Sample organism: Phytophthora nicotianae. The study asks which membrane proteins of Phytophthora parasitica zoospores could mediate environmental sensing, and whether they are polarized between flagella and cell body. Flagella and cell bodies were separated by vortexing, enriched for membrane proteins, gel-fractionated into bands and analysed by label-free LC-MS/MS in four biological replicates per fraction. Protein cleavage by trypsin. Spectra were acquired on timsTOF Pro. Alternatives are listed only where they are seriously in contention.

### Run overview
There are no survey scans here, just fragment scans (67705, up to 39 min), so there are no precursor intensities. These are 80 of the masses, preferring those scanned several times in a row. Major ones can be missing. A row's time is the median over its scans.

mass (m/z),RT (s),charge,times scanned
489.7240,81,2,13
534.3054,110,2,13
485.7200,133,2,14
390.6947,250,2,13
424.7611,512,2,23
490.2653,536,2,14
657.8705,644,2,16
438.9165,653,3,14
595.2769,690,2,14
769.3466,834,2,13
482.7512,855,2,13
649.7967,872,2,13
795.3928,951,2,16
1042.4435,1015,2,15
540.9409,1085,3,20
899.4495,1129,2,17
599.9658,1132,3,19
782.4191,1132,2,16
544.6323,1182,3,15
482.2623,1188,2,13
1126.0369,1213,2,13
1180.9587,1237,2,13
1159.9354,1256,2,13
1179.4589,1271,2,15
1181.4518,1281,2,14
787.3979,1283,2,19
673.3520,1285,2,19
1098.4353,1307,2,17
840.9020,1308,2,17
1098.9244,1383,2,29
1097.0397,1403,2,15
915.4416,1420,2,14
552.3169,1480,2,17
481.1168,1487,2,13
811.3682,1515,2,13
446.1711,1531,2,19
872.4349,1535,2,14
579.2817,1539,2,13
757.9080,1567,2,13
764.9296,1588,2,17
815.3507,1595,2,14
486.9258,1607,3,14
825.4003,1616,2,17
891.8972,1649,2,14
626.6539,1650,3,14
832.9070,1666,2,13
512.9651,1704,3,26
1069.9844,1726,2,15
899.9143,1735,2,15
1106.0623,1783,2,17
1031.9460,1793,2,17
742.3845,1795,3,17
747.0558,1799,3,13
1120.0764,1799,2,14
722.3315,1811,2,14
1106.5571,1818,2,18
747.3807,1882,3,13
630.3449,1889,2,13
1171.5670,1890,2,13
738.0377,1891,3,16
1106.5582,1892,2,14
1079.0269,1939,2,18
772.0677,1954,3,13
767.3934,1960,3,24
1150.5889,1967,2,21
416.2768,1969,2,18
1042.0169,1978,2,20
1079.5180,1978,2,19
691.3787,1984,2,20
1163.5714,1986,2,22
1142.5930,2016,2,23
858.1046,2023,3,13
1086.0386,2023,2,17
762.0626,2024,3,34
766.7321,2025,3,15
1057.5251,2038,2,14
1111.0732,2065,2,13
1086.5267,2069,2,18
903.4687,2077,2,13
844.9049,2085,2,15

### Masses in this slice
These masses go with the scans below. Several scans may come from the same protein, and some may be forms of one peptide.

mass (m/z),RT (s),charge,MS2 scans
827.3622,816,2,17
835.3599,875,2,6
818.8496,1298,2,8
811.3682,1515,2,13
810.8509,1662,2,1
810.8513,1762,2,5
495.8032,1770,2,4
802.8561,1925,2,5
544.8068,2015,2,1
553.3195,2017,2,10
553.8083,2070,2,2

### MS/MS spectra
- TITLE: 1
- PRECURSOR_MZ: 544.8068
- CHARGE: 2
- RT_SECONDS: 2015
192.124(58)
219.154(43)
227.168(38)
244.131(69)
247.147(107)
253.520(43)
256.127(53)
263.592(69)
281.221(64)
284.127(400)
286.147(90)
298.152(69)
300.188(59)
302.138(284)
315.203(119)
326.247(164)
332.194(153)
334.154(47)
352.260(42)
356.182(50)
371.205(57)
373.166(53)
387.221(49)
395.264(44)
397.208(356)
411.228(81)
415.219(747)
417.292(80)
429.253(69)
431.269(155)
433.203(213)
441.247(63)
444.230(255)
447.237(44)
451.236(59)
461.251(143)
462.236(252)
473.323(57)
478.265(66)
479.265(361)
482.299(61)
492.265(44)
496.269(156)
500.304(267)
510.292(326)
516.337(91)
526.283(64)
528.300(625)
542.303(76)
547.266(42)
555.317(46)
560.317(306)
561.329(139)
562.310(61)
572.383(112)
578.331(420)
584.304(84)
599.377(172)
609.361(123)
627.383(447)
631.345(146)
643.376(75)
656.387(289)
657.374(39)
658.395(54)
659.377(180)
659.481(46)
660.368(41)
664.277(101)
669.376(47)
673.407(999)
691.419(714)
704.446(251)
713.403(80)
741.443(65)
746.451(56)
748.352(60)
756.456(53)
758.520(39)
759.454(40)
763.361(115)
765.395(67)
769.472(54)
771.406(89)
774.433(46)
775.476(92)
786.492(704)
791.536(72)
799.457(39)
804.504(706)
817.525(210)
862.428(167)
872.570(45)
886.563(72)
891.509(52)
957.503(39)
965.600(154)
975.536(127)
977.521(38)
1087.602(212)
Annotated peaks: no assignments
Rank 1: no peptide assigned

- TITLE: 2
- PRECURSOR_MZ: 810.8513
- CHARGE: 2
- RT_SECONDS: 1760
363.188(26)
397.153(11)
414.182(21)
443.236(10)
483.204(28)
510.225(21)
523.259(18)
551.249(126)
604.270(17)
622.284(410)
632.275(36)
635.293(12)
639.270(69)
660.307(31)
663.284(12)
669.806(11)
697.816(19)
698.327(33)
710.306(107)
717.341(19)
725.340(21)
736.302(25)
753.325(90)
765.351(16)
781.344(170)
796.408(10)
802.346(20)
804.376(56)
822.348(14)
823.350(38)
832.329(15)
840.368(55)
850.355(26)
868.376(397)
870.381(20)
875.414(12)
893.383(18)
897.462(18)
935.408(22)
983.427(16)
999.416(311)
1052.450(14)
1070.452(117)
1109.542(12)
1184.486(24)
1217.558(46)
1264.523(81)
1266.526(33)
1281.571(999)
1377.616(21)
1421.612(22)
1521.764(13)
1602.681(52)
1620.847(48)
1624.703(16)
Annotated peaks: 363.188 y3 +TDK, 510.225 y4 +M[+15.9949], 639.270 y5 +E, 710.306 y6 +A, 781.344 y7 +A, 868.376 y8 +S, 999.416 y9 +M, 1070.452 y10 +A, 1184.486 y11 +N, 697.816 y13^2 +LP, 551.249 b5, 622.284 b6 +A, 753.325 b7 +M, 840.368 b8 +S, 717.341 y7-64, 804.376 y8-64, 850.355 y8-18, 1052.450 y10-18, 1217.558 y12-64, 1264.523 y12-17, 632.275 y12-18^2, 1377.616 y13-17, 604.270 b6-18, 736.302 b7-17, 822.348 b8-18, 893.383 b9-18, 802.346 precursor-17^2, 414.182 int(PNAM)
Rank 1: [-17.0265]-QDLPNAMSAAEM[+15.9949]TDK
Reliability: almost certain, 99%

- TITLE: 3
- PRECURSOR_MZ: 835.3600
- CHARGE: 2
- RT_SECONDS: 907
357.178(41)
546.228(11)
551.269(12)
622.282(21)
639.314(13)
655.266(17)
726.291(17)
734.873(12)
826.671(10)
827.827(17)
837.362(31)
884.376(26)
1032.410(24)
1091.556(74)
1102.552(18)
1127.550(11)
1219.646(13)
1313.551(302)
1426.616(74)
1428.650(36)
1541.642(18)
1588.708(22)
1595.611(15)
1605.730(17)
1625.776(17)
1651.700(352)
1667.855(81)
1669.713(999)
Annotated peaks: 655.266 y5, 726.291 y6 +A, 884.376 y8 +SA, 1313.551 y12, 1426.616 y13 +L, 1541.642 y14 +D, 357.178 b3 +QDL, 639.314 b6 +PNA, 622.282 b6-17, 1669.713 precursor
Rank 1: QDLPNAM[+15.9949]SAAEM[+31.9898]TDK
Reliability: highly likely, 85%

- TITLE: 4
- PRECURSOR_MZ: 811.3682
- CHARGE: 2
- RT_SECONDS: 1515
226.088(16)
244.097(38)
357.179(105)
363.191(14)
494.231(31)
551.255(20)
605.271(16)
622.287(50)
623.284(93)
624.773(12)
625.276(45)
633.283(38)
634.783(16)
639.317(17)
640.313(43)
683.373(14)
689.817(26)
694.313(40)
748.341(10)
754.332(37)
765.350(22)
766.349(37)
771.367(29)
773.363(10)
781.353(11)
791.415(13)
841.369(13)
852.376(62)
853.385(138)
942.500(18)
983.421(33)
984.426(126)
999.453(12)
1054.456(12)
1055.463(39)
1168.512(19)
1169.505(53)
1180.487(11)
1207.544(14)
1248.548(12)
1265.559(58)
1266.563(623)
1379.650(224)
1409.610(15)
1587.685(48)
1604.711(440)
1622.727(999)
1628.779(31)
Relative to scan 3, this peptide measures about 47.98 Da lighter. The peaks in common include that scan's b3 and b6. Shifted by that mass: scan 3's y12 to 1265.559.
Annotated peaks: 363.191 y3 +TDK, 494.231 y4 +M, 623.284 y5 +E, 694.313 y6 +A, 765.350 y7 +A, 852.376 y8 +S, 983.421 y9 +M, 1054.456 y10 +A, 1168.512 y11 +N, 1265.559 y12 +P, 633.283 y12^2, 689.817 y13^2 +L, 244.097 b2 +QD, 357.179 b3 +L, 639.317 b6 +PNA, 999.453 b10, 605.271 y5-18, 1248.548 y12-17, 624.773 y12-17^2, 226.088 b2-18, 551.255 b5-17, 622.287 b6-17
Rank 1: QDLPNAMSAAEMTDK
Reliability: almost certain, 99%

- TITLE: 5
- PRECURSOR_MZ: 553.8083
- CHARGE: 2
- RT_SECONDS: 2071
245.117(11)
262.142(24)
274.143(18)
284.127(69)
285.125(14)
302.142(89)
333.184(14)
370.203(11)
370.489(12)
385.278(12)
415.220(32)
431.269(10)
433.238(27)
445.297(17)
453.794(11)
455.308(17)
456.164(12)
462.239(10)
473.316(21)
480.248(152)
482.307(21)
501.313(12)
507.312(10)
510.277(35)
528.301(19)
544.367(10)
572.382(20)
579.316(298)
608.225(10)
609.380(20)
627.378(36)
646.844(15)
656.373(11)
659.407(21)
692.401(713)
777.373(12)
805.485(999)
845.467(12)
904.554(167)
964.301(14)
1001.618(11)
Annotated peaks: 262.142 y2 +N[+0.9840]K, 480.248 y4 +FA, 579.316 y5 +V, 692.401 y6 +L, 805.485 y7 +L, 904.554 y8 +V, 415.220 b4, 528.301 b5 +L, 627.378 b6 +V, 245.117 y2-17, 462.239 y4-18, 284.127 b3-18, 274.143 a3, 431.269 int(LVFA), 473.316 int(LLVF)
Rank 1: DSVLLVFAN[+0.9840]K
Reliability: almost certain, 99%

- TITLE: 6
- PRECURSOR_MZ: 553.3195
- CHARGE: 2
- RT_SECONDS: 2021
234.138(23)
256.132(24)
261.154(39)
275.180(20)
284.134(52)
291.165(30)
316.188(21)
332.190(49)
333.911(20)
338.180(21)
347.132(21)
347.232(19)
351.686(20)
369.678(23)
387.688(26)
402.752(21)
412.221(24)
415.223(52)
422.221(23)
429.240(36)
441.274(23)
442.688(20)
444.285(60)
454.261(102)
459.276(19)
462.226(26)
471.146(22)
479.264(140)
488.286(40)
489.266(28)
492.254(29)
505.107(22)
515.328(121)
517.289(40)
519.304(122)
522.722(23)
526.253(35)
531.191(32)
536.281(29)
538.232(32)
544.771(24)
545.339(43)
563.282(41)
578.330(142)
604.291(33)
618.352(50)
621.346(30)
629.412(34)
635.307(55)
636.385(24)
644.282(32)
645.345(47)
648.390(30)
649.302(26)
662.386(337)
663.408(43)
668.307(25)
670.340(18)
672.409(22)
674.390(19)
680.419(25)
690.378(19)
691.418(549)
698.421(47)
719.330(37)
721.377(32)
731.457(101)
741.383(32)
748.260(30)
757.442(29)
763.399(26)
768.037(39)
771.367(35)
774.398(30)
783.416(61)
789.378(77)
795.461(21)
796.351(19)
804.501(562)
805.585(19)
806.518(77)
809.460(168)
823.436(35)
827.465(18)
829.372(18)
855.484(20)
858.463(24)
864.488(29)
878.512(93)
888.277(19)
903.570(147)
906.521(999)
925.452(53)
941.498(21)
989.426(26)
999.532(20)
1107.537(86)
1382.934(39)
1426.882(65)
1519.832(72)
Against scan 5, this peptide measures about 0.98 Da lighter. Recurring here: scan 5's b4. Shifted by that mass: scan 5's y4 to 479.264, y5 to 578.330, y6 to 691.418, y7 to 804.501, y8 to 903.570.
Annotated peaks: 261.154 y2 +NK, 332.190 y3 +A, 479.264 y4 +F, 578.330 y5 +V, 691.418 y6 +L, 804.501 y7 +L, 402.752 y7^2, 903.570 y8 +V, 415.223 b4, 462.226 y4-17, 674.390 y6-17, 827.465 b8-18, 941.498 b9-18
Rank 1: DSVLLVFANK
Reliability: almost certain, 99%

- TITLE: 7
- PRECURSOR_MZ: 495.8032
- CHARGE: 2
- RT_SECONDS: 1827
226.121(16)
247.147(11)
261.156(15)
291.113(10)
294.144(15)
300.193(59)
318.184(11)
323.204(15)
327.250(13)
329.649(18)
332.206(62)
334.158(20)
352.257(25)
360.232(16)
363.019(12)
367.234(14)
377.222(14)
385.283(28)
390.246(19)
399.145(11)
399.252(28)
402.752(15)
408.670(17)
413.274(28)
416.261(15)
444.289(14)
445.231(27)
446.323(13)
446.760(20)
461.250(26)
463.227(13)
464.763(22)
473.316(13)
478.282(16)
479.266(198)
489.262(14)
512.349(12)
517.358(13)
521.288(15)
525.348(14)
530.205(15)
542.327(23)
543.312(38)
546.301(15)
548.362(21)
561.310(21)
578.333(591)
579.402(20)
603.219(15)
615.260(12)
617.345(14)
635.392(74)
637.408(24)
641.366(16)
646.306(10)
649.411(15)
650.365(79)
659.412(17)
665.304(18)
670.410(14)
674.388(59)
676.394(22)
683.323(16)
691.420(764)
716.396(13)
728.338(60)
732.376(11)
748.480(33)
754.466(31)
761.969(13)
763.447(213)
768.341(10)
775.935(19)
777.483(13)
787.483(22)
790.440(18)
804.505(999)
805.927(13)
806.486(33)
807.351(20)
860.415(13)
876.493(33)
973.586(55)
Relative to scan 6, this peptide measures about 115.03 Da lighter. Shared peaks include scan 6's y2, y4, y5, y6, y7 and y7^2. Shifted by that mass: that scan's b4 to 300.193 (b3 here).
Annotated peaks: 261.156 y2 +NK, 479.266 y4 +FA, 578.333 y5 +V, 691.420 y6 +L, 804.505 y7 +L, 402.752 y7^2, 300.193 b3 +SVL, 413.274 b4 +L, 512.349 b5 +V, 659.412 b6 +F, 461.250 y4-18, 561.310 y5-17, 674.388 y6-17, 787.483 y7-17, 385.283 a4, 247.147 int(VF), 318.184 int(VFA), 360.232 int(LVF), 473.316 int(LLVF)
Rank 1: SVLLVFANK
Reliability: almost certain, 99%

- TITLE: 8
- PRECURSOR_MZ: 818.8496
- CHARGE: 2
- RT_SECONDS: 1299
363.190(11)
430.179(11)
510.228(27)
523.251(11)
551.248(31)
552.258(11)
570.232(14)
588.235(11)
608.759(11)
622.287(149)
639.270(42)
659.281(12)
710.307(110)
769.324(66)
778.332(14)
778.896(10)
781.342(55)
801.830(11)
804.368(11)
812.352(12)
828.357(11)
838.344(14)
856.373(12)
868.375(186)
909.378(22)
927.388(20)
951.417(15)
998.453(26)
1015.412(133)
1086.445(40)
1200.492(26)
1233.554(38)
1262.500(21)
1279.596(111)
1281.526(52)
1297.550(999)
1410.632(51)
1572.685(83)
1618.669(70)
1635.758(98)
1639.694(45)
Relative to scan 2, this peptide measures about 16.00 Da heavier. The peaks in common include that scan's b5, b6, y3, y4, y5, y6, y7 and y8. Moved by the same mass: that scan's b7 to 769.324, y9 to 1015.412, y10 to 1086.445, y11 to 1200.492.
Annotated peaks: 363.190 y3 +TDK, 510.228 y4 +M[+15.9949], 639.270 y5 +E, 710.307 y6 +A, 781.342 y7 +A, 868.375 y8 +S, 1015.412 y9 +M[+15.9949], 1086.445 y10 +A, 1200.492 y11 +N, 1297.550 y12 +P, 1410.632 y13 +L, 551.248 b5, 622.287 b6 +A, 769.324 b7 +M[+15.9949], 927.388 b9 +SA, 951.417 y9-64, 1233.554 y12-64, 838.344 b8-18, 909.378 b9-18, 523.251 a5, 430.179 int(PNAM[+15.9949])
Rank 1: [-17.0265]-QDLPNAM[+15.9949]SAAEM[+15.9949]TDK
Reliability: almost certain, 99%

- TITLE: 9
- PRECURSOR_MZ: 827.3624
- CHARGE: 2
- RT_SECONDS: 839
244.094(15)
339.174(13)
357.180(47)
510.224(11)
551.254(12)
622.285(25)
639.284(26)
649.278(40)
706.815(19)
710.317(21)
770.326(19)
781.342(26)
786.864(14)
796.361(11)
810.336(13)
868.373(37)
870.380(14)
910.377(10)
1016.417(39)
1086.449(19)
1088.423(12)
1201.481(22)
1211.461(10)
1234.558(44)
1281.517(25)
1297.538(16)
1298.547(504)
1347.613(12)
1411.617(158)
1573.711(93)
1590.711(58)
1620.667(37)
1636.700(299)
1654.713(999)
Relative to scan 3, this peptide measures about 16.00 Da lighter. The peaks in common include that scan's b3. Shifted by that mass: that scan's y8 to 868.373, y12 to 1297.538.
Annotated peaks: 510.224 y4, 781.342 y7 +AAE, 868.373 y8 +S, 1086.449 y10 +AM[+15.9949], 1297.538 y12 +PN, 649.278 y12^2, 244.094 b2 +QD, 357.180 b3 +L, 551.254 b5-17, 622.285 b6-17
Rank 1: QDLPNAM[+15.9949]SAAEM[+15.9949]TDK
Reliability: highly likely, 90%

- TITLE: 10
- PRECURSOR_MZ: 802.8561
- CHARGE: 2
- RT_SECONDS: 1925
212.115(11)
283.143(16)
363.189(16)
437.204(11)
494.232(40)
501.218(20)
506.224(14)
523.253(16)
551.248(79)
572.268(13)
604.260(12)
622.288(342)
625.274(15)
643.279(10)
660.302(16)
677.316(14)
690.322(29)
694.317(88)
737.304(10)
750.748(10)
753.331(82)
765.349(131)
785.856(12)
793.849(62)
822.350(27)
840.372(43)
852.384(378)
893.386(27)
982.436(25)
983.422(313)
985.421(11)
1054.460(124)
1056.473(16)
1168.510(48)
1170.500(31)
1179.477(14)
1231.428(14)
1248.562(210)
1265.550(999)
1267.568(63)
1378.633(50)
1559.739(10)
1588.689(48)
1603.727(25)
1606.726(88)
Against scan 2, the neutral mass is about 15.99 Da lighter. Recurring here: that scan's b5, b6, b7, b8 and y3. Moved by the same mass: that scan's y4 to 494.232, y6 to 694.317, y7 to 765.349, y8 to 852.384, y9 to 983.422.
Annotated peaks: 363.189 y3 +TDK, 494.232 y4 +M, 694.317 y6 +AE, 765.349 y7 +A, 852.384 y8 +S, 983.422 y9 +M, 1054.460 y10 +A, 1168.510 y11 +N, 1265.550 y12 +P, 1378.633 y13 +L, 437.204 b4, 551.248 b5 +N, 622.288 b6 +A, 753.331 b7 +M, 840.372 b8 +S, 982.436 b10 +AA, 822.350 b8-18, 893.386 b9-18, 523.253 a5, 793.849 precursor-18^2, 283.143 int(PNA), 501.218 int(PNAMS)
Rank 1: [-17.0265]-QDLPNAMSAAEMTDK
Reliability: almost certain, 99%

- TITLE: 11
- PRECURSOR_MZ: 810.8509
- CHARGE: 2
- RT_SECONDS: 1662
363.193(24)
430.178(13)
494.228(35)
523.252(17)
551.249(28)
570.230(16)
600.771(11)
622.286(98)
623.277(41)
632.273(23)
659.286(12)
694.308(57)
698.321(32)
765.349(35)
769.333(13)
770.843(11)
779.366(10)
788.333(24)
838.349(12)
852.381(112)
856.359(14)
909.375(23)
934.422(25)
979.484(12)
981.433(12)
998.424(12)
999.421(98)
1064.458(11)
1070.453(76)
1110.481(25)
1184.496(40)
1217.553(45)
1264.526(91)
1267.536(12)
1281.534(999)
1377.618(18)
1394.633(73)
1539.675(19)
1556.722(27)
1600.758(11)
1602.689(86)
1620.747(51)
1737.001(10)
Same precursor as scan 2, but 2 min earlier. A modification may sit on another residue here, which would move the fragments between the two sites. Recurring here: scan 2's b5, b6, y3, y9, y10 and y11.
Annotated peaks: 363.193 y3 +TDK, 494.228 y4 +M, 623.277 y5 +E, 694.308 y6 +A, 765.349 y7 +A, 852.381 y8 +S, 999.421 y9 +M[+15.9949], 1070.453 y10 +A, 1184.496 y11 +N, 1281.534 y12 +P, 1394.633 y13 +L, 551.249 b5, 622.286 b6 +A, 769.333 b7 +M[+15.9949], 856.359 b8 +S, 998.424 b10 +AA, 1217.553 y12-64, 1264.526 y12-17, 632.273 y12-18^2, 1377.618 y13-17, 838.349 b8-18, 909.375 b9-18, 523.252 a5, 430.178 int(PNAM[+15.9949])
Rank 1: [-17.0265]-QDLPNAM[+15.9949]SAAEMTDK
Reliability: almost certain, 99%

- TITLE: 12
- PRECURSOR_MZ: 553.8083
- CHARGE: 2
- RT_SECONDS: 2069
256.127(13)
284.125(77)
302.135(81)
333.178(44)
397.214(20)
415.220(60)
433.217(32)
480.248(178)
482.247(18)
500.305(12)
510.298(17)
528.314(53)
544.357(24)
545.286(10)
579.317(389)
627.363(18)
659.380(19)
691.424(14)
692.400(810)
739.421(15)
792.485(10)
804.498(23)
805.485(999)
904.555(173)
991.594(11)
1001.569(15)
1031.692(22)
Same precursor as scan 5 and at about the same time. The peaks in common include that scan's b4, y4, y5, y6, y7 and y8.
Annotated peaks: 333.178 y3 +AN[+0.9840]K, 480.248 y4 +F, 579.317 y5 +V, 692.400 y6 +L, 805.485 y7 +L, 904.555 y8 +V, 991.594 y9 +S, 302.135 b3 +DSV, 415.220 b4 +L, 284.125 b3-18, 397.214 b4-18, 510.298 b5-18
Rank 1: DSVLLVFAN[+0.9840]K
Reliability: highly likely, 95%

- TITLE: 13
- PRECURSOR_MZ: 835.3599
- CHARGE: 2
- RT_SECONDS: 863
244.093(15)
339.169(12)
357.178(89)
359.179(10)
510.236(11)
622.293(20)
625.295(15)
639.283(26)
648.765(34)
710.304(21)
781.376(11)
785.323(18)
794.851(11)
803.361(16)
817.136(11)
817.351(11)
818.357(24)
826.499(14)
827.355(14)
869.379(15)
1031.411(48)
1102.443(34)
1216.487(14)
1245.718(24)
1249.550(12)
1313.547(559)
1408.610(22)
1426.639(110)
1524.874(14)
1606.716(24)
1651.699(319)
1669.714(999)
Annotated peaks: 710.304 y6, 1031.411 y9 +M[+31.9898]SA, 1102.443 y10 +A, 1216.487 y11 +N, 1313.547 y12 +P, 1426.639 y13 +L, 244.093 b2 +QD, 357.178 b3 +L, 648.765 y12-17^2, 1408.610 y13-18, 339.169 b3-18, 622.293 b6-17, 785.323 b7-17, 803.361 precursor-64^2, 1669.714 precursor
Rank 1: QDLPNAM[+31.9898]SAAEM[+15.9949]TDK
Reliability: about even, 40%

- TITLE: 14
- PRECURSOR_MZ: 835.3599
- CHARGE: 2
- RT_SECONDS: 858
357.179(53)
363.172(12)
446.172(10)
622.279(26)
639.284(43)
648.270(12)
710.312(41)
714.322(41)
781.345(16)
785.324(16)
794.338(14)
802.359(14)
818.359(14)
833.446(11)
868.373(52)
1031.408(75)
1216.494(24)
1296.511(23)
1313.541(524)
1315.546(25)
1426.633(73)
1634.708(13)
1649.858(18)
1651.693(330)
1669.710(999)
The same precursor as scan 3. A modification may sit on another residue here, which would move the fragments between the two sites. Recurring here: scan 3's b3, y12 and y13.
Annotated peaks: 710.312 y6, 781.345 y7 +A, 868.373 y8 +S, 1031.408 y9 +M[+31.9898], 1216.494 y11 +NA, 1313.541 y12 +P, 1426.633 y13 +L, 357.179 b3 +QDL, 1296.511 y12-17, 648.270 y12-18^2, 622.279 b6-17, 785.324 b7-17, 1669.710 precursor, 446.172 int(PNAM[+31.9898])
Rank 1: QDLPNAM[+31.9898]SAAEM[+15.9949]TDK
Reliability: highly likely, 90%

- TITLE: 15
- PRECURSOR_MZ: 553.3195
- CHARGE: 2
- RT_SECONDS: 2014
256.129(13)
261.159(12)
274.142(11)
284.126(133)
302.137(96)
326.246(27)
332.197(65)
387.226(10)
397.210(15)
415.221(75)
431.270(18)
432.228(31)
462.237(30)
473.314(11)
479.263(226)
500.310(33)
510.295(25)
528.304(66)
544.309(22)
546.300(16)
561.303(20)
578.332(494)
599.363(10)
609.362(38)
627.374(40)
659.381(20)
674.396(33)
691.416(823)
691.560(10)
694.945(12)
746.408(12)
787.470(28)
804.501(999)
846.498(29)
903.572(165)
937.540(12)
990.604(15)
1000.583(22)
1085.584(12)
The same precursor as scan 6 and at about the same time. The peaks in common include scan 6's b4, y2, y3, y4, y5, y6, y7 and y8.
Annotated peaks: 261.159 y2 +NK, 332.197 y3 +A, 479.263 y4 +F, 578.332 y5 +V, 691.416 y6 +L, 804.501 y7 +L, 903.572 y8 +V, 990.604 y9 +S, 302.137 b3 +DSV, 415.221 b4 +L, 528.304 b5 +L, 627.374 b6 +V, 462.237 y4-17, 561.303 y5-17, 674.396 y6-17, 787.470 y7-17, 284.126 b3-18, 397.210 b4-18, 510.295 b5-18, 609.362 b6-18, 274.142 a3, 387.226 a4, 500.310 a5, 544.309 precursor-18^2, 326.246 int(VLL), 431.270 int(LVFA), 432.228 int(VFAN), 473.314 int(LLVF)
Rank 1: DSVLLVFANK
Reliability: almost certain, 99%

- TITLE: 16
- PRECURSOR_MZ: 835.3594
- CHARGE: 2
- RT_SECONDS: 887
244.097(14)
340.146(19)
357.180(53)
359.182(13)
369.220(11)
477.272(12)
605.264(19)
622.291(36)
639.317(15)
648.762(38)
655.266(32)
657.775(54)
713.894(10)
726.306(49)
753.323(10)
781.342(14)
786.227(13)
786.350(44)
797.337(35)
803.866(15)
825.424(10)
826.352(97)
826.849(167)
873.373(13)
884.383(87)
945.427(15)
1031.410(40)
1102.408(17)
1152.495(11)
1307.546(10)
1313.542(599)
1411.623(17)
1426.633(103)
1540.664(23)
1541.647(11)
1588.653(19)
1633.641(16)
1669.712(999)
Same precursor as scan 14 and at about the same time. A modification may sit on another residue here, which would move the fragments between the two sites. Recurring here: that scan's b3, y9, y12 and y13.
Annotated peaks: 655.266 y5, 726.306 y6 +A, 797.337 y7 +A, 884.383 y8 +S, 1031.410 y9 +M[+15.9949], 1313.542 y12 +PNA, 1426.633 y13 +L, 1541.647 y14 +D, 244.097 b2 +QD, 357.180 b3 +L, 639.317 b6 +PNA, 786.350 b7 +M[+15.9949], 873.373 b8 +S, 1307.546 b12, 1152.495 y11-64, 648.762 y12-17^2, 340.146 b3-17, 622.291 b6-17, 826.352 precursor-18^2, 826.849 precursor-17^2, 1669.712 precursor
Rank 1: QDLPNAM[+15.9949]SAAEM[+31.9898]TDK
Reliability: highly likely, 85%

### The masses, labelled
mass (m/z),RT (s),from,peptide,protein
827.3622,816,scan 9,QDLPNAM[+15.9949]SAAEM[+15.9949]TDK,ADP-ribosylation factor (A0A0W8BJK9)
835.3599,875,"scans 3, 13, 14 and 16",QDLPNAM[+31.9898]SAAEM[+15.9949]TDK,ADP-ribosylation factor (A0A0W8BJK9)
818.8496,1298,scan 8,[-17.0265]-QDLPNAM[+15.9949]SAAEM[+15.9949]TDK,ADP-ribosylation factor (A0A0W8BJK9)
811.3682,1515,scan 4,QDLPNAMSAAEMTDK,ADP-ribosylation factor (A0A0W8BJK9)
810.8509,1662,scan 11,[-17.0265]-QDLPNAM[+15.9949]SAAEMTDK,ADP-ribosylation factor (A0A0W8BJK9)
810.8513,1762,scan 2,[-17.0265]-QDLPNAMSAAEM[+15.9949]TDK,ADP-ribosylation factor (A0A0W8BJK9)
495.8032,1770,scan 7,SVLLVFANK,ADP-ribosylation factor (A0A0W8BJK9)
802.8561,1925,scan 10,[-17.0265]-QDLPNAMSAAEMTDK,ADP-ribosylation factor (A0A0W8BJK9)
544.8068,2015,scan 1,unassigned,-
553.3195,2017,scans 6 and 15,DSVLLVFANK,ADP-ribosylation factor (A0A0W8BJK9)
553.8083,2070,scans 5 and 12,DSVLLVFAN[+0.9840]K,ADP-ribosylation factor (A0A0W8BJK9)

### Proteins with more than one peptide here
- Scans 2, 3, 4, 5, 6, 7, 8, 9, 10, 11, 12, 14, 15 and 16: 3 peptides of ADP-ribosylation factor (AM587_10016134, A0A0W8BJK9). These scans cover residues 118-142 of its 181 residues. Scan 13 may belong here too.